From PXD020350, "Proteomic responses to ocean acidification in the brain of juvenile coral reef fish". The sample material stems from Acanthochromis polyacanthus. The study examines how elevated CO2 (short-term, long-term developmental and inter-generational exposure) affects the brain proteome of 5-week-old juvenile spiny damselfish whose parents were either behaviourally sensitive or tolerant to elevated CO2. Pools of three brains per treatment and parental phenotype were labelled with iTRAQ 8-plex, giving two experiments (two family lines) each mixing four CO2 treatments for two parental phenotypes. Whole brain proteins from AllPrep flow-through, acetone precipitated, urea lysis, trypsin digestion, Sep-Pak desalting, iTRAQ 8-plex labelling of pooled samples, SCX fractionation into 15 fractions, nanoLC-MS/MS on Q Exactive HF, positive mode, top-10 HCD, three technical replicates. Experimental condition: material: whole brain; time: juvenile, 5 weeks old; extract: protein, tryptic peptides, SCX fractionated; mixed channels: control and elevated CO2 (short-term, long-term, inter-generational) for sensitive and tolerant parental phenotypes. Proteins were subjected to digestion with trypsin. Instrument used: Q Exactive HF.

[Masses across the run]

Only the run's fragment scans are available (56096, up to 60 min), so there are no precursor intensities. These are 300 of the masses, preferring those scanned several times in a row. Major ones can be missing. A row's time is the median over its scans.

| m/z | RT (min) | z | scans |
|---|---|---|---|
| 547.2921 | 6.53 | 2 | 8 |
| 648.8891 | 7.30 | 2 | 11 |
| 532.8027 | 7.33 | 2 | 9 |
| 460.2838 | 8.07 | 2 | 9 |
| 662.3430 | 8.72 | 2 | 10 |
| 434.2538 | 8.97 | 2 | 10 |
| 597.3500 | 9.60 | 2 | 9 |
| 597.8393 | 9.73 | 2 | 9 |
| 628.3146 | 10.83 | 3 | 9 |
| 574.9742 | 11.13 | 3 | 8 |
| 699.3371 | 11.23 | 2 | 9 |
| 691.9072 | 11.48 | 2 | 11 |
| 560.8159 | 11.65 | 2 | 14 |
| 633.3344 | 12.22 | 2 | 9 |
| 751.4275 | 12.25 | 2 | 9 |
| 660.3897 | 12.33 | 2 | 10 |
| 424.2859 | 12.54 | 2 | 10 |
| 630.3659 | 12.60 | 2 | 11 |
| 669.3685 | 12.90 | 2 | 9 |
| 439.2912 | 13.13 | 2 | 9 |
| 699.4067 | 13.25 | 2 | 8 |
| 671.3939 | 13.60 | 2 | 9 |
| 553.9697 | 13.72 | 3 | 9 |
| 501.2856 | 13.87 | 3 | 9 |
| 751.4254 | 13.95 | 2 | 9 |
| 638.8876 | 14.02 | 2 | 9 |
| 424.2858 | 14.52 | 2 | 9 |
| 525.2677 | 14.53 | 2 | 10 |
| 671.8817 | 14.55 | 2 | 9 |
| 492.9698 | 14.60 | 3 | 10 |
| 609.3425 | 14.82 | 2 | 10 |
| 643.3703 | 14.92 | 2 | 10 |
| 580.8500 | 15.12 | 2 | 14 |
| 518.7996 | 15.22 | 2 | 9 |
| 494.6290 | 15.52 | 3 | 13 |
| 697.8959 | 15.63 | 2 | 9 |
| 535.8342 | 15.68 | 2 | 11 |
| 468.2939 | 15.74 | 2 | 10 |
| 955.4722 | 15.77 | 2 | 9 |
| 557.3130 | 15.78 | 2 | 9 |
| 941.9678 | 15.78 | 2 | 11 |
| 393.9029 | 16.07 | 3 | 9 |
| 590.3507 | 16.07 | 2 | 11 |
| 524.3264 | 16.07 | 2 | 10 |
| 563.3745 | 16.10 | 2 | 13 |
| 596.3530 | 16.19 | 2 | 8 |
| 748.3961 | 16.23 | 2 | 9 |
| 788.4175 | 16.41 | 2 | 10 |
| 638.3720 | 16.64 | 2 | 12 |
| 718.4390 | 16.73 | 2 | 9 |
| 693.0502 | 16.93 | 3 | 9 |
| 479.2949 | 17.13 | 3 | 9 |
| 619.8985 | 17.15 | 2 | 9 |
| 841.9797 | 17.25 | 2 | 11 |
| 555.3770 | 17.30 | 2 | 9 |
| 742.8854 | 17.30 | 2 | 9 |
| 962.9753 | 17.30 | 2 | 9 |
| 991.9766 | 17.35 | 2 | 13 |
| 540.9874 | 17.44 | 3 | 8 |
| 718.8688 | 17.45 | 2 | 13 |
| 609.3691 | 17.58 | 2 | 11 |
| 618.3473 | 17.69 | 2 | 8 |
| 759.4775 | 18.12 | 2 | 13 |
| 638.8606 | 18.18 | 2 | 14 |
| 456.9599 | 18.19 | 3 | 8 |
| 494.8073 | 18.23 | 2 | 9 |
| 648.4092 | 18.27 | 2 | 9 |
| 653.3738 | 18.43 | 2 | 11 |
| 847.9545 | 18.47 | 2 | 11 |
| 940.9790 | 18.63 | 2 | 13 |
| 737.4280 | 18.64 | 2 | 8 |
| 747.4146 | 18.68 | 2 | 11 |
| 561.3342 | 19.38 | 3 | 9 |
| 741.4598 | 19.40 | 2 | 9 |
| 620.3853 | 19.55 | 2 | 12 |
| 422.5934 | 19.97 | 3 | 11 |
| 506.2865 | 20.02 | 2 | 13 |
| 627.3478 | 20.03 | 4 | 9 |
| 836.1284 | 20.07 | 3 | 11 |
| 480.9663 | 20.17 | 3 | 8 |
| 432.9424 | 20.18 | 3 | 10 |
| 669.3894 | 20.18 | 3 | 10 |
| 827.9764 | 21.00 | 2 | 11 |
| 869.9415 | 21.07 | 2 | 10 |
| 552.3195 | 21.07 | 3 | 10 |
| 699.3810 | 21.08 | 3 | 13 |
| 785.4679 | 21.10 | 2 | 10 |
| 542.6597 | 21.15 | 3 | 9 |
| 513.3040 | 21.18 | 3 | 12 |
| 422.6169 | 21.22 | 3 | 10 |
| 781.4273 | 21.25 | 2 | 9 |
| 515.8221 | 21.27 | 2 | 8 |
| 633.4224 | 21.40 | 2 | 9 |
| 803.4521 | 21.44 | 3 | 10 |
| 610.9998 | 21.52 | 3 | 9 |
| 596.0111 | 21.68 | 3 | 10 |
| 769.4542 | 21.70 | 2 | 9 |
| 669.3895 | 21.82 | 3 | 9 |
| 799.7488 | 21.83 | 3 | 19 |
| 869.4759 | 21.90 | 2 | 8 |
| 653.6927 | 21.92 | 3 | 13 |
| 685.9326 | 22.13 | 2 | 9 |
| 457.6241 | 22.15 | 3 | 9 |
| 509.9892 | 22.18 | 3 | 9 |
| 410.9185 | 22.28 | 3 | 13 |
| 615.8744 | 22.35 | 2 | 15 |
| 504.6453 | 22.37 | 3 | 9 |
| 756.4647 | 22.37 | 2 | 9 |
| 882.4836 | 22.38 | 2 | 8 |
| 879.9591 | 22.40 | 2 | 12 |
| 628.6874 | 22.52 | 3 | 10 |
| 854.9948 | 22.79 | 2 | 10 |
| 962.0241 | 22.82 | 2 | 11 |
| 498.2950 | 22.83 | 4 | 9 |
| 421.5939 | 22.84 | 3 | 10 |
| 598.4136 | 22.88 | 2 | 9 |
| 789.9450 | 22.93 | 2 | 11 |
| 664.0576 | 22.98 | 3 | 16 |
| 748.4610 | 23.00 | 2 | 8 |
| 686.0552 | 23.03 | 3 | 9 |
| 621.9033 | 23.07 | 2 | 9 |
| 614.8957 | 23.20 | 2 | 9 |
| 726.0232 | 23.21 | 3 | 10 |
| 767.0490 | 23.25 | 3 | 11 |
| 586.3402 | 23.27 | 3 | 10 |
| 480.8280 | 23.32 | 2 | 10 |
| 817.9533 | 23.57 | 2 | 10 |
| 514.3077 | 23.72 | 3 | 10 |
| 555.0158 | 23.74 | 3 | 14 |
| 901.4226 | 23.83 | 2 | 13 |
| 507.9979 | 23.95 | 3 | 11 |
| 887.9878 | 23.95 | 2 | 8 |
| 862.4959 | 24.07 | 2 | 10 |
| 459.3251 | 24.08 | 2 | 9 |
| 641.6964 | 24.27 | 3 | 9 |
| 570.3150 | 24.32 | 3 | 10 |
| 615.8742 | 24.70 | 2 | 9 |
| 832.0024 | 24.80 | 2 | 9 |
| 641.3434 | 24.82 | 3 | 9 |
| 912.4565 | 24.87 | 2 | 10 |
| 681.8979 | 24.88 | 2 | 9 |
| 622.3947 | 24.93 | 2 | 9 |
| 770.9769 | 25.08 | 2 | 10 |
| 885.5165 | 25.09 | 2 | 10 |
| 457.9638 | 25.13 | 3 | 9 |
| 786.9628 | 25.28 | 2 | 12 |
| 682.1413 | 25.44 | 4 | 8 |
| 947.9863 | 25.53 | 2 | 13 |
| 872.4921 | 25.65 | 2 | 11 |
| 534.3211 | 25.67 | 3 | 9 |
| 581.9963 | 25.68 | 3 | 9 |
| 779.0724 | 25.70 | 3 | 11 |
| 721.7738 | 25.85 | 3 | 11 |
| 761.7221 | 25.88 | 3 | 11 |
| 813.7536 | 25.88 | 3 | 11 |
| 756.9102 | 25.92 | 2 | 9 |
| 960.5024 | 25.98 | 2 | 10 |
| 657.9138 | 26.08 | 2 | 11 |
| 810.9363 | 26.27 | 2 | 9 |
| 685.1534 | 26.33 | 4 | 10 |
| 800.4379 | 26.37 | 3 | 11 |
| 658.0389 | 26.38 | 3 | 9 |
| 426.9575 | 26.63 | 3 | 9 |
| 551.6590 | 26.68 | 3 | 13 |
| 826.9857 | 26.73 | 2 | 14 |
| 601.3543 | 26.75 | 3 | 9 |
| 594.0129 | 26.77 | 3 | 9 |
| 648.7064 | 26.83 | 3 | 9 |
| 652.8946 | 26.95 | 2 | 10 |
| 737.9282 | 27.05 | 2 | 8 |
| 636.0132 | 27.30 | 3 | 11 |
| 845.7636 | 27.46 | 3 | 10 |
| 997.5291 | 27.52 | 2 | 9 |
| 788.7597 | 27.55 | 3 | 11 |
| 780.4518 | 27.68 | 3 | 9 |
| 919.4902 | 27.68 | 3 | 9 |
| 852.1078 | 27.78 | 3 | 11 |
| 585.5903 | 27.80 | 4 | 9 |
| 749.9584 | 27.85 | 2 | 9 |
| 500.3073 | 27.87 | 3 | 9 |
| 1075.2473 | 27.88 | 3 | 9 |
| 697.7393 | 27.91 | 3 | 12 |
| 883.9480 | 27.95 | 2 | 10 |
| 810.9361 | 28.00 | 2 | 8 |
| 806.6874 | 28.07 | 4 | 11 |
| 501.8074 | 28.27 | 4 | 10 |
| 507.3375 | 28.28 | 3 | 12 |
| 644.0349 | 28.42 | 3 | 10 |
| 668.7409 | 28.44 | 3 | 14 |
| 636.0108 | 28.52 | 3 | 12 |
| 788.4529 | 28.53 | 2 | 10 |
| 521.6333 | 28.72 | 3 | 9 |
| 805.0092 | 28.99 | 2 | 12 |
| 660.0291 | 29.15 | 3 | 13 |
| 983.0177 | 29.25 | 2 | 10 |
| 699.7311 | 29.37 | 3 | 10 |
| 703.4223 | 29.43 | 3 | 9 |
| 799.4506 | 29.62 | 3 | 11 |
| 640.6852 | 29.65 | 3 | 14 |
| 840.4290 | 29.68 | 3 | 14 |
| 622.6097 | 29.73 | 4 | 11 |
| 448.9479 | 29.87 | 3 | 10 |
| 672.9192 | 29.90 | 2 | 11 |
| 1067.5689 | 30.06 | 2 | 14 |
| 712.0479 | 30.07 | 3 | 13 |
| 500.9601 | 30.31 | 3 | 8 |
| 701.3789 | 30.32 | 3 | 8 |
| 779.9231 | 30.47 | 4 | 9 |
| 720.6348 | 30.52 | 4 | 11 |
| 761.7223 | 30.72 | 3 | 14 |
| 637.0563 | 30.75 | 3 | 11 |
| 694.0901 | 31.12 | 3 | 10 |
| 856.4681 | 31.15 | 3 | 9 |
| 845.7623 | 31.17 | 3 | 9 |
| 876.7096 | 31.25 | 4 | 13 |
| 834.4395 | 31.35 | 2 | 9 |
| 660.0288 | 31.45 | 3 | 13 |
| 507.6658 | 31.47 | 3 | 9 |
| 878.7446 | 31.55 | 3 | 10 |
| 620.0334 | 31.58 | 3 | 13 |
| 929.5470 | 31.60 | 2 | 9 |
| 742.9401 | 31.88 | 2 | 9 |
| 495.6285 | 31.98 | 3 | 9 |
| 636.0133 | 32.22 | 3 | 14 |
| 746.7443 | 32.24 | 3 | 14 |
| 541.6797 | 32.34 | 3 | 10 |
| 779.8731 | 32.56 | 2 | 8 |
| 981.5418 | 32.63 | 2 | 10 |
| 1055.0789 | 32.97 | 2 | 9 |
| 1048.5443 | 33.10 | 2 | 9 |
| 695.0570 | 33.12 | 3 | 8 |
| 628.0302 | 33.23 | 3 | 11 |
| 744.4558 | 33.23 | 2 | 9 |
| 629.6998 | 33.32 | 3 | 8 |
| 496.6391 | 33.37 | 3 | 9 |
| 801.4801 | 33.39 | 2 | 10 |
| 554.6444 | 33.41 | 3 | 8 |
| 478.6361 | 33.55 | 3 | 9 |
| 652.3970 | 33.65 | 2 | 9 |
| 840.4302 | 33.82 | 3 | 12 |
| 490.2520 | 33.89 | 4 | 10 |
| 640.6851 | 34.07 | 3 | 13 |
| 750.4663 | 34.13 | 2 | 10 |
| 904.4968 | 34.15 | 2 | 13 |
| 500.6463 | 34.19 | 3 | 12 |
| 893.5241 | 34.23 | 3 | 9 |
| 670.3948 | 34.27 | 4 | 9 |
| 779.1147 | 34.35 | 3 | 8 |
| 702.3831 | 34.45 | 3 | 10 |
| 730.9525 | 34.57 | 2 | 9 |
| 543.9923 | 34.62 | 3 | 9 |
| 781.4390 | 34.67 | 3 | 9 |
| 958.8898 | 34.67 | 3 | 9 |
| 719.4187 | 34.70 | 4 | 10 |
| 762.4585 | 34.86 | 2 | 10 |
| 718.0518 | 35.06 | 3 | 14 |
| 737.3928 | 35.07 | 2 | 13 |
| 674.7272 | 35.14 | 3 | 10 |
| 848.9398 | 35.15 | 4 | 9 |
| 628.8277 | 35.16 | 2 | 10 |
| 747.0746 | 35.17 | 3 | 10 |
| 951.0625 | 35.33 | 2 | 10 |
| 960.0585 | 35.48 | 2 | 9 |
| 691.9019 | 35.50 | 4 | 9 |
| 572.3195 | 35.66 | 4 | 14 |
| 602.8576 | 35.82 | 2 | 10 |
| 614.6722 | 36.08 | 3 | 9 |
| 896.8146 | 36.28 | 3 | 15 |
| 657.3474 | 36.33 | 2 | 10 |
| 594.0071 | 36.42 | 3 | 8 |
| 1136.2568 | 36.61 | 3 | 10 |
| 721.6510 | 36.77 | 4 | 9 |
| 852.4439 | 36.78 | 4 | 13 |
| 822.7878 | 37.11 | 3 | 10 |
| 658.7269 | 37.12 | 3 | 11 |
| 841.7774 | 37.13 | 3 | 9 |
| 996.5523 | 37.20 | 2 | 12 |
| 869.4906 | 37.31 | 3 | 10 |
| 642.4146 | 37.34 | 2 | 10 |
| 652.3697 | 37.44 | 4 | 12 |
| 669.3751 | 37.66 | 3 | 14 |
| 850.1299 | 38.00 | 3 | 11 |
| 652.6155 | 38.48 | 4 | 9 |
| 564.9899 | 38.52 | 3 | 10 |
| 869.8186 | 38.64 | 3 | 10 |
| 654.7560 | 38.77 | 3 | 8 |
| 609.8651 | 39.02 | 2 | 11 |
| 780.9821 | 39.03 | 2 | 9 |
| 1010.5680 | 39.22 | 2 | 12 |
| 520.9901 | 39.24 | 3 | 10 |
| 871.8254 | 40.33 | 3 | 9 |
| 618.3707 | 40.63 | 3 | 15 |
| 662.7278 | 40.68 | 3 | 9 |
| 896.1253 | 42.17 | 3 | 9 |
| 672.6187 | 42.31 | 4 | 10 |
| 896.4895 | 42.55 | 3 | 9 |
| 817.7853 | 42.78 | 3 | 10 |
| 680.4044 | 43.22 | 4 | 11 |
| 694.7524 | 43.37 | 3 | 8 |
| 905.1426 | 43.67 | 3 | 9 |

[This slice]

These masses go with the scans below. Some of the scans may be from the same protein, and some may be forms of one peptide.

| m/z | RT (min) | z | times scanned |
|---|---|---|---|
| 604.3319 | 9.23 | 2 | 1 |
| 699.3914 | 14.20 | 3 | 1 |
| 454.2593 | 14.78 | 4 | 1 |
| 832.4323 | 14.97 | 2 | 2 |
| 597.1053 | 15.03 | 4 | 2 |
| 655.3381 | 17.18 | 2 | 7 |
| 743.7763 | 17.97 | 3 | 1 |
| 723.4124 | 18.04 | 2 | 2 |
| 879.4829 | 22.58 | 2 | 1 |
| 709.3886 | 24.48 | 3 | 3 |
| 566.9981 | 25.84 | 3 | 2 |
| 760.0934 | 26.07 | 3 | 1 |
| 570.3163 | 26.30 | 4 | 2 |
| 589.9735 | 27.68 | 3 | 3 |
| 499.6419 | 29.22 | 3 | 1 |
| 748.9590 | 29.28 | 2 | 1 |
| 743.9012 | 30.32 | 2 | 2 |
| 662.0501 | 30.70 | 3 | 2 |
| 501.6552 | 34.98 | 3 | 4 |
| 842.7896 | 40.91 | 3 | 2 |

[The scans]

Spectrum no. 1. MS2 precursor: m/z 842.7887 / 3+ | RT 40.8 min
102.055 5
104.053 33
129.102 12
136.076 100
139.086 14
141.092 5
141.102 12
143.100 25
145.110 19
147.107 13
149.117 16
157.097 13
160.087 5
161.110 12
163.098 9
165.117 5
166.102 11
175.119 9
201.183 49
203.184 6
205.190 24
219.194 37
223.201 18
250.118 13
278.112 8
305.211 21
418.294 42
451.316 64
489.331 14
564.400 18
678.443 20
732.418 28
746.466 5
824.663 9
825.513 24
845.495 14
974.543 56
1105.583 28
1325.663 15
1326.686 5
Candidate peptides:
#1 [+304.2054]-IAQDLEMYGVNYFNIK[+304.2054] (0.99)
Peaks accounted for:
102.055 5 immonium E
104.053 33 immonium M
129.102 12 internal-GV-CO
136.076 100 immonium Y
139.086 14 unassigned
141.092 5 unassigned
141.102 12 unassigned
143.100 25 unassigned
145.110 19 unassigned
147.107 13 unassigned
149.117 16 unassigned
157.097 13 internal-GV
160.087 5 unassigned
161.110 12 unassigned
163.098 9 unassigned
165.117 5 unassigned
166.102 11 unassigned
175.119 9 unassigned
201.183 49 unassigned
203.184 6 unassigned
205.190 24 unassigned
219.194 37 unassigned
223.201 18 unassigned
250.118 13 internal-NY-CO
278.112 8 internal-NY
305.211 21 intact tag
418.294 42 b1
451.316 64 y1
489.331 14 b2
564.400 18 y2
678.443 20 y3
732.418 28 b4
746.466 5 unassigned
824.663 9 unassigned
825.513 24 y4
845.495 14 b5
974.543 56 b6
1105.583 28 b7
1325.663 15 b9
1326.686 5 unassigned

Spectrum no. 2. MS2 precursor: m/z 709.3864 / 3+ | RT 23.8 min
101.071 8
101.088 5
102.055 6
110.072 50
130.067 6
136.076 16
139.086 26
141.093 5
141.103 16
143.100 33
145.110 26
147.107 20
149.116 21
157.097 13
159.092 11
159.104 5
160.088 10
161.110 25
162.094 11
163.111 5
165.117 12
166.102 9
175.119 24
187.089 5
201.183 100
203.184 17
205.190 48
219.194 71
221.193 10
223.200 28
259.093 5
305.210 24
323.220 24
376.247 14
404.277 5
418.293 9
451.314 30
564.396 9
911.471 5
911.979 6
Candidate peptides:
#1 [+304.2054]-AQEEAERLESDLK[+304.2054] (0.90)
Peaks accounted for:
101.071 8 immonium Q
101.088 5 unassigned
102.055 6 immonium E
110.072 50 unassigned
130.067 6 unassigned
136.076 16 unassigned
139.086 26 unassigned
141.093 5 unassigned
141.103 16 unassigned
143.100 33 unassigned
145.110 26 unassigned
147.107 20 unassigned
149.116 21 unassigned
157.097 13 unassigned
159.092 11 unassigned
159.104 5 unassigned
160.088 10 unassigned
161.110 25 unassigned
162.094 11 unassigned
163.111 5 unassigned
165.117 12 unassigned
166.102 9 unassigned
175.119 24 unassigned
187.089 5 unassigned
201.183 100 unassigned
203.184 17 unassigned
205.190 48 unassigned
219.194 71 unassigned
221.193 10 unassigned
223.200 28 unassigned
259.093 5 unassigned
305.210 24 intact tag
323.220 24 unassigned
376.247 14 b1
404.277 5 unassigned
418.293 9 unassigned
451.314 30 y1
564.396 9 y2
911.471 5 unassigned
911.979 6 unassigned

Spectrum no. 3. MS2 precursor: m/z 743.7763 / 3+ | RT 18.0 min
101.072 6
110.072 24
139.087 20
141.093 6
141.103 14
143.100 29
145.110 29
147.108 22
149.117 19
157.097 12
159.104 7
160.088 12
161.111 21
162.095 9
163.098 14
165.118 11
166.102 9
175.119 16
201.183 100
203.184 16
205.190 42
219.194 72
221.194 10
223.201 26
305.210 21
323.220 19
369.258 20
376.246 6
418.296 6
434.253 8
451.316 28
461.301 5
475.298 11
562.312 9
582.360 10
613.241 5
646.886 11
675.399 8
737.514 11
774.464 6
Candidate peptides:
#1 [+304.2054]-K[+304.2054]PDTIEVQQMK[+304.2054] (0.90)
Peaks accounted for:
101.072 6 immonium Q
110.072 24 unassigned
139.087 20 unassigned
141.093 6 unassigned
141.103 14 unassigned
143.100 29 unassigned
145.110 29 unassigned
147.108 22 unassigned
149.117 19 unassigned
157.097 12 unassigned
159.104 7 unassigned
160.088 12 unassigned
161.111 21 unassigned
162.095 9 unassigned
163.098 14 unassigned
165.118 11 unassigned
166.102 9 unassigned
175.119 16 unassigned
201.183 100 unassigned
203.184 16 unassigned
205.190 42 unassigned
219.194 72 unassigned
221.194 10 unassigned
223.201 26 unassigned
305.210 21 intact tag
323.220 19 unassigned
369.258 20 b1^2
376.246 6 unassigned
418.296 6 unassigned
434.253 8 unassigned
451.316 28 y1
461.301 5 unassigned
475.298 11 b3^2
562.312 9 unassigned
582.360 10 y2
613.241 5 unassigned
646.886 11 b6^2
675.399 8 unassigned
737.514 11 b1
774.464 6 unassigned

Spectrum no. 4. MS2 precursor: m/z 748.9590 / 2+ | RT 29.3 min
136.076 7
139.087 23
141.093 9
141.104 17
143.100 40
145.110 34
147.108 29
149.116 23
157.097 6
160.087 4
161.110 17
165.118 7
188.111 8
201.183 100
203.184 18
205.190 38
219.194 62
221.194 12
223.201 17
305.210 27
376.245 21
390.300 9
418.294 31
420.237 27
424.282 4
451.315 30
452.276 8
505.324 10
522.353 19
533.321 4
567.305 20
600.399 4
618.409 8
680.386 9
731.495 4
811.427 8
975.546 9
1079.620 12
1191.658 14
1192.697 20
Candidate peptides:
#1 [+304.2054]-ISLLEDAK[+304.2054] (0.99)
Peaks accounted for:
136.076 7 unassigned
139.087 23 unassigned
141.093 9 unassigned
141.104 17 unassigned
143.100 40 unassigned
145.110 34 unassigned
147.108 29 unassigned
149.116 23 unassigned
157.097 6 unassigned
160.087 4 unassigned
161.110 17 unassigned
165.118 7 unassigned
188.111 8 unassigned
201.183 100 unassigned
203.184 18 unassigned
205.190 38 unassigned
219.194 62 unassigned
221.194 12 unassigned
223.201 17 unassigned
305.210 27 intact tag
376.245 21 unassigned
390.300 9 a1
418.294 31 b1
420.237 27 unassigned
424.282 4 unassigned
451.315 30 y1
452.276 8 unassigned
505.324 10 b2
522.353 19 y2
533.321 4 unassigned
567.305 20 unassigned
600.399 4 b3-H2O
618.409 8 b3
680.386 9 unassigned
731.495 4 b4
811.427 8 unassigned
975.546 9 unassigned
1079.620 12 y7
1191.658 14 unassigned
1192.697 20 unassigned

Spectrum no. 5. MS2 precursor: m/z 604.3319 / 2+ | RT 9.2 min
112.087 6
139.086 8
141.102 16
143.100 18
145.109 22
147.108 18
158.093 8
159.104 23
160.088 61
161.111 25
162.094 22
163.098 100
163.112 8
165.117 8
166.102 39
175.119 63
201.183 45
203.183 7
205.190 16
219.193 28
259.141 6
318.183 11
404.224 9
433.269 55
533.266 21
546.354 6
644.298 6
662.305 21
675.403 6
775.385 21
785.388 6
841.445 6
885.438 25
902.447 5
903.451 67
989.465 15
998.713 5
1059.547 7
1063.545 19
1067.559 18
Candidate peptides:
#1 [+304.2054]-QIEEQTR (0.99)
Peaks accounted for:
112.087 6 immonium R-NH3
139.086 8 unassigned
141.102 16 unassigned
143.100 18 unassigned
145.109 22 unassigned
147.108 18 unassigned
158.093 8 y1-NH3
159.104 23 unassigned
160.088 61 unassigned
161.111 25 unassigned
162.094 22 unassigned
163.098 100 unassigned
163.112 8 unassigned
165.117 8 unassigned
166.102 39 unassigned
175.119 63 y1
201.183 45 unassigned
203.183 7 unassigned
205.190 16 unassigned
219.193 28 unassigned
259.141 6 y2-NH3
318.183 11 unassigned
404.224 9 y3
433.269 55 b1
533.266 21 y4
546.354 6 b2
644.298 6 y5-H2O
662.305 21 y5
675.403 6 b3
775.385 21 y6
785.388 6 unassigned
841.445 6 unassigned
885.438 25 unassigned
902.447 5 unassigned
903.451 67 unassigned
989.465 15 unassigned
998.713 5 unassigned
1059.547 7 unassigned
1063.545 19 unassigned
1067.559 18 unassigned

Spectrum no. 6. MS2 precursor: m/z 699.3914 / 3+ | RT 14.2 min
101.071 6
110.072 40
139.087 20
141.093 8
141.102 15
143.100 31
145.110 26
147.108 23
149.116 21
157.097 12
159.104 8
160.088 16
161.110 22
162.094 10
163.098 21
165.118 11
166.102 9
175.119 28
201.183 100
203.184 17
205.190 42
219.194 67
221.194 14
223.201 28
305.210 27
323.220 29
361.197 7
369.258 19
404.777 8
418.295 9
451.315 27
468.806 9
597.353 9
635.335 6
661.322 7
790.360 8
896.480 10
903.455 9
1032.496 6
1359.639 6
Candidate peptides:
#1 [+304.2054]-K[+304.2054]AQQELEEQTQR (0.90)
Peaks accounted for:
101.071 6 immonium Q
110.072 40 unassigned
139.087 20 unassigned
141.093 8 unassigned
141.102 15 unassigned
143.100 31 unassigned
145.110 26 unassigned
147.108 23 unassigned
149.116 21 unassigned
157.097 12 unassigned
159.104 8 unassigned
160.088 16 unassigned
161.110 22 unassigned
162.094 10 unassigned
163.098 21 unassigned
165.118 11 unassigned
166.102 9 unassigned
175.119 28 y1
201.183 100 unassigned
203.184 17 unassigned
205.190 42 unassigned
219.194 67 unassigned
221.194 14 unassigned
223.201 28 unassigned
305.210 27 intact tag
323.220 29 unassigned
361.197 7 unassigned
369.258 19 b1^2
404.777 8 b2^2
418.295 9 unassigned
451.315 27 unassigned
468.806 9 b3^2
597.353 9 b5^2
635.335 6 unassigned
661.322 7 y5
790.360 8 y6
896.480 10 unassigned
903.455 9 y7
1032.496 6 y8
1359.639 6 y11

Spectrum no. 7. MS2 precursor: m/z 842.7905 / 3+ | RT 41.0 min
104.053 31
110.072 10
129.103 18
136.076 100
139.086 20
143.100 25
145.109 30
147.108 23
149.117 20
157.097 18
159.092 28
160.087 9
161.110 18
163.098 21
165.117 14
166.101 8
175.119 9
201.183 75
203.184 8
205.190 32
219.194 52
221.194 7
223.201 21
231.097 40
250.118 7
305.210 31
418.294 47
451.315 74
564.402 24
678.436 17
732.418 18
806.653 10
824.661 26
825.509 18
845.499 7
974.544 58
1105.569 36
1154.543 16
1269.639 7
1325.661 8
Same precursor as scan 1 and at about the same time. Recurring here: scan 1's b5, b6, b7, b9, y1, y2, y3 and y4.
Candidate peptides:
#1 [+304.2054]-IAQDLEMYGVNYFNIK[+304.2054] (0.99)
Peaks accounted for:
104.053 31 immonium M
110.072 10 unassigned
129.103 18 internal-GV-CO
136.076 100 immonium Y
139.086 20 unassigned
143.100 25 unassigned
145.109 30 unassigned
147.108 23 unassigned
149.117 20 unassigned
157.097 18 internal-GV
159.092 28 unassigned
160.087 9 unassigned
161.110 18 unassigned
163.098 21 unassigned
165.117 14 unassigned
166.101 8 unassigned
175.119 9 unassigned
201.183 75 unassigned
203.184 8 unassigned
205.190 32 unassigned
219.194 52 unassigned
221.194 7 unassigned
223.201 21 unassigned
231.097 40 unassigned
250.118 7 unassigned
305.210 31 intact tag
418.294 47 b1
451.315 74 y1
564.402 24 y2
678.436 17 y3
732.418 18 b4
806.653 10 unassigned
824.661 26 unassigned
825.509 18 y4
845.499 7 b5
974.544 58 b6
1105.569 36 b7
1154.543 16 unassigned
1269.639 7 unassigned
1325.661 8 b9

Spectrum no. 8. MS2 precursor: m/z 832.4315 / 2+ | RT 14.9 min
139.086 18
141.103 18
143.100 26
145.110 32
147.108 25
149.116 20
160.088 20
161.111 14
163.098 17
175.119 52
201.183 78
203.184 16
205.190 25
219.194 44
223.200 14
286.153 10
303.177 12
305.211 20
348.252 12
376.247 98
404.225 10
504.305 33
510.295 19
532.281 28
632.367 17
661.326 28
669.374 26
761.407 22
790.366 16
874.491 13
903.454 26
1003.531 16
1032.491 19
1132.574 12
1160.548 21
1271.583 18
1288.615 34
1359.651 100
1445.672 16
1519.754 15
Relative to scan 6, this peptide measures about 432.30 Da lighter. The peaks in common include scan 6's y1, y5, y6, y7 and y8.
Candidate peptides:
#1 [+304.2054]-AQQELEEQTQR (0.99)
Peaks accounted for:
139.086 18 unassigned
141.103 18 unassigned
143.100 26 unassigned
145.110 32 unassigned
147.108 25 unassigned
149.116 20 unassigned
160.088 20 unassigned
161.111 14 unassigned
163.098 17 unassigned
175.119 52 y1
201.183 78 unassigned
203.184 16 unassigned
205.190 25 unassigned
219.194 44 unassigned
223.200 14 unassigned
286.153 10 y2-NH3
303.177 12 y2
305.211 20 intact tag
348.252 12 a1
376.247 98 b1
404.225 10 y3
504.305 33 b2
510.295 19 unassigned
532.281 28 y4
632.367 17 b3
661.326 28 y5
669.374 26 unassigned
761.407 22 b4
790.366 16 y6
874.491 13 b5
903.454 26 y7
1003.531 16 b6
1032.491 19 y8
1132.574 12 b7
1160.548 21 y9
1271.583 18 y10-NH3
1288.615 34 y10
1359.651 100 unassigned
1445.672 16 unassigned
1519.754 15 unassigned

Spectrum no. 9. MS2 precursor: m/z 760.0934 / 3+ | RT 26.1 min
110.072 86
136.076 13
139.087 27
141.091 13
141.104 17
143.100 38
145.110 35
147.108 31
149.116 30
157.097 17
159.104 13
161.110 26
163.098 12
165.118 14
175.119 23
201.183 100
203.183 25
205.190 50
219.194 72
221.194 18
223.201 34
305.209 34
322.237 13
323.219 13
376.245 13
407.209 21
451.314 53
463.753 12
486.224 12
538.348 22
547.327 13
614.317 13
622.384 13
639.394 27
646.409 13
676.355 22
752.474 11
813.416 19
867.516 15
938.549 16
Candidate peptides:
#1 [+304.2054]-NQEHLATELADLTSK[+304.2054] (0.90)
Peaks accounted for:
110.072 86 immonium H
136.076 13 unassigned
139.087 27 unassigned
141.091 13 unassigned
141.104 17 unassigned
143.100 38 unassigned
145.110 35 unassigned
147.108 31 unassigned
149.116 30 unassigned
157.097 17 unassigned
159.104 13 unassigned
161.110 26 unassigned
163.098 12 unassigned
165.118 14 unassigned
175.119 23 unassigned
201.183 100 unassigned
203.183 25 unassigned
205.190 50 unassigned
219.194 72 unassigned
221.194 18 unassigned
223.201 34 unassigned
305.209 34 intact tag
322.237 13 unassigned
323.219 13 unassigned
376.245 13 unassigned
407.209 21 b4^2
451.314 53 y1
463.753 12 b5^2
486.224 12 unassigned
538.348 22 y2
547.327 13 unassigned
614.317 13 b8^2
622.384 13 unassigned
639.394 27 y3
646.409 13 unassigned
676.355 22 b3
752.474 11 y4
813.416 19 b4
867.516 15 y5
938.549 16 y6

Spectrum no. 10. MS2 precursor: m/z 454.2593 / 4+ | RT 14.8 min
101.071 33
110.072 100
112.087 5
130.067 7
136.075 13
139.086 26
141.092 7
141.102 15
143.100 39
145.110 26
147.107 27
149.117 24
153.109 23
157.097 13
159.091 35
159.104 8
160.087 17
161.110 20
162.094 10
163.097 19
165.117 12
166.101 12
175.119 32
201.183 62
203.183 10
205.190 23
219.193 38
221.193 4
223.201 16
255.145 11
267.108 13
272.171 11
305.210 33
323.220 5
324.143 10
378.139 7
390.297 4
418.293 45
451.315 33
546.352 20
Candidate peptides:
#1 [+304.2054]-IQVWHEEHK[+304.2054] (0.90)
Peaks accounted for:
101.071 33 immonium Q
110.072 100 immonium H
112.087 5 unassigned
130.067 7 unassigned
136.075 13 unassigned
139.086 26 unassigned
141.092 7 unassigned
141.102 15 unassigned
143.100 39 unassigned
145.110 26 unassigned
147.107 27 unassigned
149.117 24 unassigned
153.109 23 unassigned
157.097 13 unassigned
159.091 35 immonium W
159.104 8 unassigned
160.087 17 unassigned
161.110 20 unassigned
162.094 10 unassigned
163.097 19 unassigned
165.117 12 unassigned
166.101 12 unassigned
175.119 32 unassigned
201.183 62 unassigned
203.183 10 unassigned
205.190 23 unassigned
219.193 38 unassigned
221.193 4 unassigned
223.201 16 unassigned
255.145 11 unassigned
267.108 13 unassigned
272.171 11 unassigned
305.210 33 intact tag
323.220 5 unassigned
324.143 10 unassigned
378.139 7 unassigned
390.297 4 a1
418.293 45 b1
451.315 33 y1
546.352 20 b2

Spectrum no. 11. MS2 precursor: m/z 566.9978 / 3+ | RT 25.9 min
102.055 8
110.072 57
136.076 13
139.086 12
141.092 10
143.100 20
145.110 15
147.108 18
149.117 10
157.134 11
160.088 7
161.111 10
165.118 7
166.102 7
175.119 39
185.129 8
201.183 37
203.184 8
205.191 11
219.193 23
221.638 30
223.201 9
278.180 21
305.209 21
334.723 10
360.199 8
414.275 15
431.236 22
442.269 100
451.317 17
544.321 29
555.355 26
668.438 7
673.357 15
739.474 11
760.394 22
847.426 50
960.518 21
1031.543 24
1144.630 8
Candidate peptides:
#1 [+304.2054]-HLLALSSELANAR (0.99)
Peaks accounted for:
102.055 8 immonium E
110.072 57 immonium H
136.076 13 unassigned
139.086 12 unassigned
141.092 10 unassigned
143.100 20 unassigned
145.110 15 unassigned
147.108 18 unassigned
149.117 10 unassigned
157.134 11 internal-LA-CO
160.088 7 unassigned
161.111 10 unassigned
165.118 7 unassigned
166.102 7 unassigned
175.119 39 y1
185.129 8 internal-LA
201.183 37 unassigned
203.184 8 unassigned
205.191 11 unassigned
219.193 23 unassigned
221.638 30 b1^2
223.201 9 unassigned
278.180 21 b2^2
305.209 21 intact tag
334.723 10 b3^2
360.199 8 y3
414.275 15 a1
431.236 22 y4
442.269 100 b1
451.317 17 unassigned
544.321 29 y5
555.355 26 b2
668.438 7 b3
673.357 15 y6
739.474 11 b4
760.394 22 y7
847.426 50 y8
960.518 21 y9
1031.543 24 y10
1144.630 8 y11

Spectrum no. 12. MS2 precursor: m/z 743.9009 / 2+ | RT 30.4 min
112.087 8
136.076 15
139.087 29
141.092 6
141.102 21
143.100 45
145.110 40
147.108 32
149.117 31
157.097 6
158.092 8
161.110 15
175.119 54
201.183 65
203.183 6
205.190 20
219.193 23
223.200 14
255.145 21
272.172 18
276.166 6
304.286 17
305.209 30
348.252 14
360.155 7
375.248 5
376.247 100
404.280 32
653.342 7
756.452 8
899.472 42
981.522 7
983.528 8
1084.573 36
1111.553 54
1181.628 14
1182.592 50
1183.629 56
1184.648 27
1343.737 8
Candidate peptides:
#1 [+304.2054]-APDFVFYAPR (0.99)
Peaks accounted for:
112.087 8 immonium R-NH3
136.076 15 immonium Y
139.087 29 unassigned
141.092 6 unassigned
141.102 21 unassigned
143.100 45 unassigned
145.110 40 unassigned
147.108 32 unassigned
149.117 31 unassigned
157.097 6 unassigned
158.092 8 y1-NH3
161.110 15 unassigned
175.119 54 y1
201.183 65 unassigned
203.183 6 unassigned
205.190 20 unassigned
219.193 23 unassigned
223.200 14 unassigned
255.145 21 y2-NH3
272.172 18 y2
276.166 6 unassigned
304.286 17 unassigned
305.209 30 intact tag
348.252 14 a1
360.155 7 internal-PDF
375.248 5 unassigned
376.247 100 b1
404.280 32 unassigned
653.342 7 y5
756.452 8 unassigned
899.472 42 y7
981.522 7 b6
983.528 8 unassigned
1084.573 36 unassigned
1111.553 54 y9
1181.628 14 unassigned
1182.592 50 unassigned
1183.629 56 unassigned
1184.648 27 unassigned
1343.737 8 unassigned

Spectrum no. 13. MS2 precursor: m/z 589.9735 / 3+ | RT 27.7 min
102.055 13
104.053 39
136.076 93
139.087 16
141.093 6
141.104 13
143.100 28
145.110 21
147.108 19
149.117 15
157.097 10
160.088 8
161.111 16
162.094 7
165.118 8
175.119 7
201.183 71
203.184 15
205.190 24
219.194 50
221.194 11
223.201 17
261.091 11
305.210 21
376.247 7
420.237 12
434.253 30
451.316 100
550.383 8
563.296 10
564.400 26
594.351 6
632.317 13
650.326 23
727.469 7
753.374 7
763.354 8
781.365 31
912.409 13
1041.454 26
Candidate peptides:
#1 [+304.2054]-EESMMEYLK[+304.2054] (0.99)
Peaks accounted for:
102.055 13 immonium E
104.053 39 immonium M
136.076 93 immonium Y
139.087 16 unassigned
141.093 6 unassigned
141.104 13 unassigned
143.100 28 unassigned
145.110 21 unassigned
147.108 19 unassigned
149.117 15 unassigned
157.097 10 unassigned
160.088 8 unassigned
161.111 16 unassigned
162.094 7 unassigned
165.118 8 unassigned
175.119 7 unassigned
201.183 71 unassigned
203.184 15 unassigned
205.190 24 unassigned
219.194 50 unassigned
221.194 11 unassigned
223.201 17 unassigned
261.091 11 internal-ME
305.210 21 intact tag
376.247 7 unassigned
420.237 12 unassigned
434.253 30 b1
451.316 100 y1
550.383 8 unassigned
563.296 10 b2
564.400 26 y2
594.351 6 unassigned
632.317 13 b3-H2O
650.326 23 b3
727.469 7 y3
753.374 7 a4
763.354 8 b4-H2O
781.365 31 b4
912.409 13 b5
1041.454 26 b6

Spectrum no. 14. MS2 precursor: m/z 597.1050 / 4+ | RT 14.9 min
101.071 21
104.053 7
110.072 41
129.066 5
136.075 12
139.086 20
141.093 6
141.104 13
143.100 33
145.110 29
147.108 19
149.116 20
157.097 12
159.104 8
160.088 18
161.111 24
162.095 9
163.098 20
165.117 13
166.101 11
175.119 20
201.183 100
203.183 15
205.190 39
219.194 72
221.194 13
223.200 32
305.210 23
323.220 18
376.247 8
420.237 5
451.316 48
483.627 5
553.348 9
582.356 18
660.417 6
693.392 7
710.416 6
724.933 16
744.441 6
Compared with scan 3, the neutral mass is about 156.08 Da heavier. Recurring here: scan 3's y1 and y2. Moved by the same mass, divided by the ion's charge: scan 3's b3^2 to 553.348 (b4^2 here), b6^2 to 724.933 (b7^2 here).
Candidate peptides:
#1 [+304.2054]-RK[+304.2054]PDTIEVQQMK[+304.2054] (0.99)
Peaks accounted for:
101.071 21 immonium Q
104.053 7 immonium M
110.072 41 unassigned
129.066 5 unassigned
136.075 12 unassigned
139.086 20 unassigned
141.093 6 unassigned
141.104 13 unassigned
143.100 33 unassigned
145.110 29 unassigned
147.108 19 unassigned
149.116 20 unassigned
157.097 12 unassigned
159.104 8 unassigned
160.088 18 unassigned
161.111 24 unassigned
162.095 9 unassigned
163.098 20 unassigned
165.117 13 unassigned
166.101 11 unassigned
175.119 20 unassigned
201.183 100 unassigned
203.183 15 unassigned
205.190 39 unassigned
219.194 72 unassigned
221.194 13 unassigned
223.200 32 unassigned
305.210 23 intact tag
323.220 18 unassigned
376.247 8 unassigned
420.237 5 unassigned
451.316 48 y1
483.627 5 b7^3
553.348 9 b4^2
582.356 18 y2
660.417 6 b6^2
693.392 7 y3-NH3
710.416 6 y3
724.933 16 b7^2
744.441 6 unassigned

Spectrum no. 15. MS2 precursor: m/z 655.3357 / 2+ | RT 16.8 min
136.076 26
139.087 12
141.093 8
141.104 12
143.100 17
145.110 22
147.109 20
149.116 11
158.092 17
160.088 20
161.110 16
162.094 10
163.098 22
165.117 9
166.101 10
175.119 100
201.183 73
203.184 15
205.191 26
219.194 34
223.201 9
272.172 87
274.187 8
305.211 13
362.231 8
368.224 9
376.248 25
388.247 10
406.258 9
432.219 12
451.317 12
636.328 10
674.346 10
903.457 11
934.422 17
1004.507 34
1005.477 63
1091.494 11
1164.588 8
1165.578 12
Candidate peptides:
#1 [+304.2054]-AMELEQER (0.98)
Peaks accounted for:
136.076 26 unassigned
139.087 12 unassigned
141.093 8 unassigned
141.104 12 unassigned
143.100 17 unassigned
145.110 22 unassigned
147.109 20 unassigned
149.116 11 unassigned
158.092 17 y1-NH3
160.088 20 unassigned
161.110 16 unassigned
162.094 10 unassigned
163.098 22 unassigned
165.117 9 unassigned
166.101 10 unassigned
175.119 100 y1
201.183 73 unassigned
203.184 15 unassigned
205.191 26 unassigned
219.194 34 unassigned
223.201 9 unassigned
272.172 87 unassigned
274.187 8 unassigned
305.211 13 intact tag
362.231 8 unassigned
368.224 9 unassigned
376.248 25 b1
388.247 10 unassigned
406.258 9 unassigned
432.219 12 y3
451.317 12 unassigned
636.328 10 b3
674.346 10 y5
903.457 11 unassigned
934.422 17 y7
1004.507 34 unassigned
1005.477 63 unassigned
1091.494 11 unassigned
1164.588 8 unassigned
1165.578 12 unassigned

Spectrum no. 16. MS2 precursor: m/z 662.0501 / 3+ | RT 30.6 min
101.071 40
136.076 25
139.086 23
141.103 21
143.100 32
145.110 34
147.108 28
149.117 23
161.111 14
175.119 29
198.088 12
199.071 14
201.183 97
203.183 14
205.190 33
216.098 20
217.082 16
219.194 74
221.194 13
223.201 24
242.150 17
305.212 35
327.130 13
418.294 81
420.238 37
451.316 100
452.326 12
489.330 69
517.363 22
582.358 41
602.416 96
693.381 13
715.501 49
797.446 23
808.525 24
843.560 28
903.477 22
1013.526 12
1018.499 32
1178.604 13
Candidate peptides:
#1 [+304.2054]-LALLQQSESQMK[+304.2054] (0.99)
Peaks accounted for:
101.071 40 immonium Q
136.076 25 unassigned
139.086 23 unassigned
141.103 21 unassigned
143.100 32 unassigned
145.110 34 unassigned
147.108 28 unassigned
149.117 23 unassigned
161.111 14 unassigned
175.119 29 unassigned
198.088 12 unassigned
199.071 14 unassigned
201.183 97 unassigned
203.183 14 unassigned
205.190 33 unassigned
216.098 20 unassigned
217.082 16 unassigned
219.194 74 unassigned
221.194 13 unassigned
223.201 24 unassigned
242.150 17 unassigned
305.212 35 intact tag
327.130 13 unassigned
418.294 81 b1
420.238 37 unassigned
451.316 100 y1
452.326 12 unassigned
489.330 69 b2
517.363 22 unassigned
582.358 41 y2
602.416 96 b3
693.381 13 y3-NH3
715.501 49 b4
797.446 23 y4
808.525 24 unassigned
843.560 28 b5
903.477 22 unassigned
1013.526 12 y6
1018.499 32 unassigned
1178.604 13 unassigned

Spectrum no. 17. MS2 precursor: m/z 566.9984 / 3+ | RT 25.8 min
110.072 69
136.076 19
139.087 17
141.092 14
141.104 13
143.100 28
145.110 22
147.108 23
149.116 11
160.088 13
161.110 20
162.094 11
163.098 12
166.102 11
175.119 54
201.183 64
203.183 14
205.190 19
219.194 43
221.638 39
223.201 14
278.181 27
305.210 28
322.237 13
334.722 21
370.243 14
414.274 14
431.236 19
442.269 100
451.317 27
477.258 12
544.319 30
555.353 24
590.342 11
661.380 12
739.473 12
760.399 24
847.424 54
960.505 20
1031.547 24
Same precursor as scan 11 and at about the same time. Shared peaks include scan 11's b4, y1, y4, y5, y7, y8, y9 and y10.
Candidate peptides:
#1 [+304.2054]-HLLALSSELANAR (0.99)
Peaks accounted for:
110.072 69 immonium H
136.076 19 unassigned
139.087 17 unassigned
141.092 14 unassigned
141.104 13 unassigned
143.100 28 unassigned
145.110 22 unassigned
147.108 23 unassigned
149.116 11 unassigned
160.088 13 unassigned
161.110 20 unassigned
162.094 11 unassigned
163.098 12 unassigned
166.102 11 unassigned
175.119 54 y1
201.183 64 unassigned
203.183 14 unassigned
205.190 19 unassigned
219.194 43 unassigned
221.638 39 b1^2
223.201 14 unassigned
278.181 27 b2^2
305.210 28 intact tag
322.237 13 unassigned
334.722 21 b3^2
370.243 14 b4^2
414.274 14 a1
431.236 19 y4
442.269 100 b1
451.317 27 unassigned
477.258 12 unassigned
544.319 30 y5
555.353 24 b2
590.342 11 unassigned
661.380 12 b10-H2O^2
739.473 12 b4
760.399 24 y7
847.424 54 y8
960.505 20 y9
1031.547 24 y10

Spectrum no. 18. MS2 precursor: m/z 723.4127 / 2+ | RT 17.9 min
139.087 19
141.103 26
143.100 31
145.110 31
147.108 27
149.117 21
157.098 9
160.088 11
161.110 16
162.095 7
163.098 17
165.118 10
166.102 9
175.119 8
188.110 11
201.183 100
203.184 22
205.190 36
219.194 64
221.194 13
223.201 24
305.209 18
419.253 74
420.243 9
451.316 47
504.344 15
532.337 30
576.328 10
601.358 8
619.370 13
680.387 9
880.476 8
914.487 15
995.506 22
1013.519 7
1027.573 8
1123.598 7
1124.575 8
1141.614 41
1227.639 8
Candidate peptides:
#1 [+304.2054]-NISFNDK[+304.2054] (0.99)
Peaks accounted for:
139.087 19 unassigned
141.103 26 unassigned
143.100 31 unassigned
145.110 31 unassigned
147.108 27 unassigned
149.117 21 unassigned
157.098 9 unassigned
160.088 11 unassigned
161.110 16 unassigned
162.095 7 unassigned
163.098 17 unassigned
165.118 10 unassigned
166.102 9 unassigned
175.119 8 unassigned
188.110 11 unassigned
201.183 100 unassigned
203.184 22 unassigned
205.190 36 unassigned
219.194 64 unassigned
221.194 13 unassigned
223.201 24 unassigned
305.209 18 intact tag
419.253 74 b1
420.243 9 unassigned
451.316 47 y1
504.344 15 a2
532.337 30 b2
576.328 10 unassigned
601.358 8 b3-H2O
619.370 13 b3
680.387 9 y3
880.476 8 b5
914.487 15 y5
995.506 22 b6
1013.519 7 unassigned
1027.573 8 y6
1123.598 7 unassigned
1124.575 8 unassigned
1141.614 41 unassigned
1227.639 8 unassigned

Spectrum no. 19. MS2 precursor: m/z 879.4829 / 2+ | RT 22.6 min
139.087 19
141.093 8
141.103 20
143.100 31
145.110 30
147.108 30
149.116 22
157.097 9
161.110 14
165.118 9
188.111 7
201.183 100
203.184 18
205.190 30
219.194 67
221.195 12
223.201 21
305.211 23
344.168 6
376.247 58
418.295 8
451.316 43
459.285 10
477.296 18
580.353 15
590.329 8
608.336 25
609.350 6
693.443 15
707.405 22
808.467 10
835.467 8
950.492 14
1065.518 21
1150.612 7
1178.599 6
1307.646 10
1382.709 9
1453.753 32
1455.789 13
Candidate peptides:
#1 [+304.2054]-ATMVQDDLEK[+304.2054] (0.99)
Peaks accounted for:
139.087 19 unassigned
141.093 8 unassigned
141.103 20 unassigned
143.100 31 unassigned
145.110 30 unassigned
147.108 30 unassigned
149.116 22 unassigned
157.097 9 unassigned
161.110 14 unassigned
165.118 9 unassigned
188.111 7 unassigned
201.183 100 unassigned
203.184 18 unassigned
205.190 30 unassigned
219.194 67 unassigned
221.195 12 unassigned
223.201 21 unassigned
305.211 23 intact tag
344.168 6 unassigned
376.247 58 b1
418.295 8 unassigned
451.316 43 y1
459.285 10 b2-H2O
477.296 18 b2
580.353 15 y2
590.329 8 b3-H2O
608.336 25 b3
609.350 6 unassigned
693.443 15 y3
707.405 22 b4
808.467 10 y4
835.467 8 b5
950.492 14 b6
1065.518 21 b7
1150.612 7 y7
1178.599 6 b8
1307.646 10 b9
1382.709 9 y9
1453.753 32 unassigned
1455.789 13 unassigned

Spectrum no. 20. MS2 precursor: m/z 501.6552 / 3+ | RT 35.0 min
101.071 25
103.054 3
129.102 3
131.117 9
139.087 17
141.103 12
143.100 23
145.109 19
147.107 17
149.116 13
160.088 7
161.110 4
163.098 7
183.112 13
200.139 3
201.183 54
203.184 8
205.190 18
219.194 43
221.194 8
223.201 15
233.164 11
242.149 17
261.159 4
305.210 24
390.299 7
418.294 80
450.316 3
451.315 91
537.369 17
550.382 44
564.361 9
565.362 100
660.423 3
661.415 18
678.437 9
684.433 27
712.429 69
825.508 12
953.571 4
Candidate peptides:
#1 [+304.2054]-LFFLQVK[+304.2054] (0.99)
Peaks accounted for:
101.071 25 immonium Q
103.054 3 unassigned
129.102 3 unassigned
131.117 9 unassigned
139.087 17 unassigned
141.103 12 unassigned
143.100 23 unassigned
145.109 19 unassigned
147.107 17 unassigned
149.116 13 unassigned
160.088 7 unassigned
161.110 4 unassigned
163.098 7 unassigned
183.112 13 unassigned
200.139 3 unassigned
201.183 54 unassigned
203.184 8 unassigned
205.190 18 unassigned
219.194 43 unassigned
221.194 8 unassigned
223.201 15 unassigned
233.164 11 internal-FL-CO
242.149 17 internal-LQ
261.159 4 internal-FL
305.210 24 intact tag
390.299 7 a1
418.294 80 b1
450.316 3 unassigned
451.315 91 y1
537.369 17 a2
550.382 44 y2
564.361 9 unassigned
565.362 100 b2
660.423 3 unassigned
661.415 18 y3-NH3
678.437 9 y3
684.433 27 a3
712.429 69 b3
825.508 12 b4
953.571 4 b5

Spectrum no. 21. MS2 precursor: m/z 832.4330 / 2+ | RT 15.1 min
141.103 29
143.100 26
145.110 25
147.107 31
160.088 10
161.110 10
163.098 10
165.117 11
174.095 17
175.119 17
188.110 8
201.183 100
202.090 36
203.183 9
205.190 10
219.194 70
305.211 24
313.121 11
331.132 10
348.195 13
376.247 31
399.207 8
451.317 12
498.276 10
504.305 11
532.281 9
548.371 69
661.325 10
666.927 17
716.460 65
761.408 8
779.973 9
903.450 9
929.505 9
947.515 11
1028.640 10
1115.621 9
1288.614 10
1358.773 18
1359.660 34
The same precursor as scan 8 and at about the same time. Recurring here: scan 8's b1, b2, b4, y1, y4, y5, y7 and y10.
Candidate peptides:
#1 [+304.2054]-AQQELEEQTQR (0.90)
Peaks accounted for:
141.103 29 unassigned
143.100 26 unassigned
145.110 25 unassigned
147.107 31 unassigned
160.088 10 unassigned
161.110 10 unassigned
163.098 10 unassigned
165.117 11 unassigned
174.095 17 unassigned
175.119 17 y1
188.110 8 unassigned
201.183 100 unassigned
202.090 36 unassigned
203.183 9 unassigned
205.190 10 unassigned
219.194 70 unassigned
305.211 24 intact tag
313.121 11 unassigned
331.132 10 unassigned
348.195 13 unassigned
376.247 31 b1
399.207 8 unassigned
451.317 12 unassigned
498.276 10 unassigned
504.305 11 b2
532.281 9 y4
548.371 69 unassigned
661.325 10 y5
666.927 17 unassigned
716.460 65 unassigned
761.408 8 b4
779.973 9 unassigned
903.450 9 y7
929.505 9 unassigned
947.515 11 unassigned
1028.640 10 unassigned
1115.621 9 unassigned
1288.614 10 y10
1358.773 18 unassigned
1359.660 34 unassigned

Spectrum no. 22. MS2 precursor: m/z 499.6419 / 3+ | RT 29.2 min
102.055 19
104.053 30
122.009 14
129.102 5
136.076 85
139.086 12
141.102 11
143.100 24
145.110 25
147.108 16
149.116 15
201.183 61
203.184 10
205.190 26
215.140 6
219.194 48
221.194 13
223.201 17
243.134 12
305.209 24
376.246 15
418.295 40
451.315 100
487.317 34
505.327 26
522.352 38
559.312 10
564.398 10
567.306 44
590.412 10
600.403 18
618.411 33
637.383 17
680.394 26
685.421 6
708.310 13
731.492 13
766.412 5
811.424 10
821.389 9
Same neutral mass as scan 4, at another charge and at about the same time. The peaks in common include that scan's b1, b2, b3, b4, y1 and y2.
Candidate peptides:
#1 [+304.2054]-ISLLEDAK[+304.2054] (0.99)
Peaks accounted for:
102.055 19 immonium E
104.053 30 unassigned
122.009 14 unassigned
129.102 5 unassigned
136.076 85 unassigned
139.086 12 unassigned
141.102 11 unassigned
143.100 24 unassigned
145.110 25 unassigned
147.108 16 unassigned
149.116 15 unassigned
201.183 61 unassigned
203.184 10 unassigned
205.190 26 unassigned
215.140 6 unassigned
219.194 48 unassigned
221.194 13 unassigned
223.201 17 unassigned
243.134 12 unassigned
305.209 24 intact tag
376.246 15 unassigned
418.295 40 b1
451.315 100 y1
487.317 34 b2-H2O
505.327 26 b2
522.352 38 y2
559.312 10 unassigned
564.398 10 unassigned
567.306 44 unassigned
590.412 10 a3
600.403 18 b3-H2O
618.411 33 b3
637.383 17 y3
680.394 26 unassigned
685.421 6 unassigned
708.310 13 unassigned
731.492 13 b4
766.412 5 y4
811.424 10 unassigned
821.389 9 unassigned

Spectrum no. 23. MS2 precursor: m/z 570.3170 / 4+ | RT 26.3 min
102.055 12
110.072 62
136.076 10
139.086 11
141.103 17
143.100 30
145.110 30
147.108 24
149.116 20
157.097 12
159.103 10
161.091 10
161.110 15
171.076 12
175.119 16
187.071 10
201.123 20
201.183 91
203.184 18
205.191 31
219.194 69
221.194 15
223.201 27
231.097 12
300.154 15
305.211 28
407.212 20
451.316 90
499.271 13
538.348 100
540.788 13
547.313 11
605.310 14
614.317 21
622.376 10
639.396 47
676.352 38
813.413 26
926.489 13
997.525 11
The same neutral mass as scan 9, at another charge and at about the same time. The peaks in common include that scan's b3, b4, b4^2, b8^2, y1, y2 and y3.
Candidate peptides:
#1 [+304.2054]-NQEHLATELADLTSK[+304.2054] (0.99)
Peaks accounted for:
102.055 12 immonium E
110.072 62 immonium H
136.076 10 unassigned
139.086 11 unassigned
141.103 17 unassigned
143.100 30 unassigned
145.110 30 unassigned
147.108 24 unassigned
149.116 20 unassigned
157.097 12 unassigned
159.103 10 unassigned
161.091 10 unassigned
161.110 15 unassigned
171.076 12 unassigned
175.119 16 unassigned
187.071 10 internal-AD
201.123 20 unassigned
201.183 91 unassigned
203.184 18 unassigned
205.191 31 unassigned
219.194 69 unassigned
221.194 15 unassigned
223.201 27 unassigned
231.097 12 internal-TE
300.154 15 internal-LAD
305.211 28 intact tag
407.212 20 b4^2
451.316 90 y1
499.271 13 b6^2
538.348 100 y2
540.788 13 b7-H2O^2
547.313 11 b2
605.310 14 b8-H2O^2
614.317 21 b8^2
622.376 10 y3-NH3
639.396 47 y3
676.352 38 b3
813.413 26 b4
926.489 13 b5
997.525 11 b6

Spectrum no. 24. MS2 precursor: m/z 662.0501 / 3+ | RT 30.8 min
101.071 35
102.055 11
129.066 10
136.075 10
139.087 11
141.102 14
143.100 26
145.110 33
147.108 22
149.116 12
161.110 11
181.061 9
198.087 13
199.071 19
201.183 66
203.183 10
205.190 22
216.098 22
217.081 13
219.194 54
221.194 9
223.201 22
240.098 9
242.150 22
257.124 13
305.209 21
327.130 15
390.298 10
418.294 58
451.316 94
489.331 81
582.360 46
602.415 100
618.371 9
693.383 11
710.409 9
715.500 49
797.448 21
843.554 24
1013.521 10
Same precursor as scan 16 and at about the same time. The peaks in common include that scan's b2, b3, b4, b5, y1, y2, y4 and y6.
Candidate peptides:
#1 [+304.2054]-LALLQQSESQMK[+304.2054] (0.99)
Peaks accounted for:
101.071 35 immonium Q
102.055 11 immonium E
129.066 10 unassigned
136.075 10 unassigned
139.087 11 unassigned
141.102 14 unassigned
143.100 26 unassigned
145.110 33 unassigned
147.108 22 unassigned
149.116 12 unassigned
161.110 11 unassigned
181.061 9 unassigned
198.087 13 internal-QS-H2O
199.071 19 internal-SE-H2O
201.183 66 unassigned
203.183 10 unassigned
205.190 22 unassigned
216.098 22 internal-QS
217.081 13 internal-SE
219.194 54 unassigned
221.194 9 unassigned
223.201 22 unassigned
240.098 9 unassigned
242.150 22 internal-LQ
257.124 13 internal-QQ
305.209 21 intact tag
327.130 15 unassigned
390.298 10 a1
418.294 58 b1
451.316 94 y1
489.331 81 b2
582.360 46 y2
602.415 100 b3
618.371 9 unassigned
693.383 11 y3-NH3
710.409 9 y3
715.500 49 b4
797.448 21 y4
843.554 24 b5
1013.521 10 y6

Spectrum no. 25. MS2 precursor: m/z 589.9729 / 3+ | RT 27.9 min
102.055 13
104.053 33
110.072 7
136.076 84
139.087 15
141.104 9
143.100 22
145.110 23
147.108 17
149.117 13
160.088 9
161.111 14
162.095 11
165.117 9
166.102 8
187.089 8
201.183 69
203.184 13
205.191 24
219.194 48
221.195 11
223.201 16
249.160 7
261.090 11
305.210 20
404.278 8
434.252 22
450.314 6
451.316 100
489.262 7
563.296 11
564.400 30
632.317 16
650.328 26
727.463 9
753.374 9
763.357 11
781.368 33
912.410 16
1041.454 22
The same precursor as scan 13 and at about the same time. Shared peaks include scan 13's b2, b3, b4, b5, b6, y1, y2 and y3.
Candidate peptides:
#1 [+304.2054]-EESMMEYLK[+304.2054] (0.99)
Peaks accounted for:
102.055 13 immonium E
104.053 33 immonium M
110.072 7 unassigned
136.076 84 immonium Y
139.087 15 unassigned
141.104 9 unassigned
143.100 22 unassigned
145.110 23 unassigned
147.108 17 unassigned
149.117 13 unassigned
160.088 9 unassigned
161.111 14 unassigned
162.095 11 unassigned
165.117 9 unassigned
166.102 8 unassigned
187.089 8 unassigned
201.183 69 unassigned
203.184 13 unassigned
205.191 24 unassigned
219.194 48 unassigned
221.195 11 unassigned
223.201 16 unassigned
249.160 7 unassigned
261.090 11 internal-ME
305.210 20 intact tag
404.278 8 unassigned
434.252 22 b1
450.314 6 unassigned
451.316 100 y1
489.262 7 unassigned
563.296 11 b2
564.400 30 y2
632.317 16 b3-H2O
650.328 26 b3
727.463 9 y3
753.374 9 a4
763.357 11 b4-H2O
781.368 33 b4
912.410 16 b5
1041.454 22 b6

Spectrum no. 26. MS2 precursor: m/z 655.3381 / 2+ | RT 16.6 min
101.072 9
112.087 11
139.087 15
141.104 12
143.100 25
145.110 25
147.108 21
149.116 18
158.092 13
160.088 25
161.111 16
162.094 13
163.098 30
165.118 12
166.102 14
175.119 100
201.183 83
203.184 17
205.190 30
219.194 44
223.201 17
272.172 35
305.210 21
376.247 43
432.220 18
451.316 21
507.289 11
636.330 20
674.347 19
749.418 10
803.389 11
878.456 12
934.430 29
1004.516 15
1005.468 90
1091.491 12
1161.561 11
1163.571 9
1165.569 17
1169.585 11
Same precursor as scan 15 and at about the same time. Recurring here: that scan's b1, b3, y1, y3, y5 and y7.
Candidate peptides:
#1 [+304.2054]-AMELEQER (0.99)
Peaks accounted for:
101.072 9 immonium Q
112.087 11 immonium R-NH3
139.087 15 unassigned
141.104 12 unassigned
143.100 25 unassigned
145.110 25 unassigned
147.108 21 unassigned
149.116 18 unassigned
158.092 13 y1-NH3
160.088 25 unassigned
161.111 16 unassigned
162.094 13 unassigned
163.098 30 unassigned
165.118 12 unassigned
166.102 14 unassigned
175.119 100 y1
201.183 83 unassigned
203.184 17 unassigned
205.190 30 unassigned
219.194 44 unassigned
223.201 17 unassigned
272.172 35 unassigned
305.210 21 unassigned
376.247 43 b1
432.220 18 y3
451.316 21 unassigned
507.289 11 b2
636.330 20 b3
674.347 19 y5
749.418 10 b4
803.389 11 y6
878.456 12 b5
934.430 29 y7
1004.516 15 unassigned
1005.468 90 unassigned
1091.491 12 unassigned
1161.561 11 unassigned
1163.571 9 unassigned
1165.569 17 unassigned
1169.585 11 unassigned

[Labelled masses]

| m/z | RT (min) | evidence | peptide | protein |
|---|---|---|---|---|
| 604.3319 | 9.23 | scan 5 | [+304.2054]-QIEEQTR | Moesin a (A0A3Q1E9R6) |
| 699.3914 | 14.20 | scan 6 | [+304.2054]-K[+304.2054]AQQELEEQTQR | Moesin a (A0A3Q1E9R6) |
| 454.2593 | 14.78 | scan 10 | [+304.2054]-IQVWHEEHK[+304.2054] | Moesin a (A0A3Q1E9R6) |
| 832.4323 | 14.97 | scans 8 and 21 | [+304.2054]-AQQELEEQTQR | Moesin a (A0A3Q1E9R6) |
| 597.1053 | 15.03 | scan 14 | [+304.2054]-RK[+304.2054]PDTIEVQQMK[+304.2054] | Moesin a (A0A3Q1E9R6) |
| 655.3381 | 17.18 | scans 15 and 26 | [+304.2054]-AMELEQER | a variant or close relative of Moesin a (A0A3Q1E9R6) |
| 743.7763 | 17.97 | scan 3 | [+304.2054]-K[+304.2054]PDTIEVQQMK[+304.2054] | Moesin a (A0A3Q1E9R6) |
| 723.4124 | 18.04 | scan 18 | [+304.2054]-NISFNDK[+304.2054] | Moesin a (A0A3Q1E9R6) |
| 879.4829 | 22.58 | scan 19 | [+304.2054]-ATMVQDDLEK[+304.2054] | Moesin a (A0A3Q1E9R6) |
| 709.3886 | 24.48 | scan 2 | [+304.2054]-AQEEAERLESDLK[+304.2054] | Moesin a (A0A3Q1E9R6) |
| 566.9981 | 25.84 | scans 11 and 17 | [+304.2054]-HLLALSSELANAR | Moesin a (A0A3Q1E9R6) |
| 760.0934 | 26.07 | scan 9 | [+304.2054]-NQEHLATELADLTSK[+304.2054] | Moesin a (A0A3Q1E9R6) |
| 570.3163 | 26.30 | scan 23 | [+304.2054]-NQEHLATELADLTSK[+304.2054] | Moesin a (A0A3Q1E9R6) |
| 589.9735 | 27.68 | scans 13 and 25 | [+304.2054]-EESMMEYLK[+304.2054] | Moesin a (A0A3Q1E9R6) |
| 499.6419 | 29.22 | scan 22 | [+304.2054]-ISLLEDAK[+304.2054] | Moesin a (A0A3Q1E9R6) |
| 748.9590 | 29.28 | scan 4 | [+304.2054]-ISLLEDAK[+304.2054] | Moesin a (A0A3Q1E9R6) |
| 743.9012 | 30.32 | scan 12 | [+304.2054]-APDFVFYAPR | Moesin a (A0A3Q1E9R6) |
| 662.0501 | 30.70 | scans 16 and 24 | [+304.2054]-LALLQQSESQMK[+304.2054] | Moesin a (A0A3Q1E9R6) |
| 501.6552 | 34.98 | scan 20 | [+304.2054]-LFFLQVK[+304.2054] | Moesin a (A0A3Q1E9R6) |
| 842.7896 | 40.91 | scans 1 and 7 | [+304.2054]-IAQDLEMYGVNYFNIK[+304.2054] | Moesin a (A0A3Q1E9R6) |

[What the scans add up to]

- Scans 1, 2, 3, 4, 5, 6, 7, 8, 9, 10, 11, 12, 13, 14, 15, 16, 17, 18, 19, 20, 21, 22, 23, 24, 25 and 26: 18 peptides of Moesin a (A0A3Q1E9R6) or of its close relatives.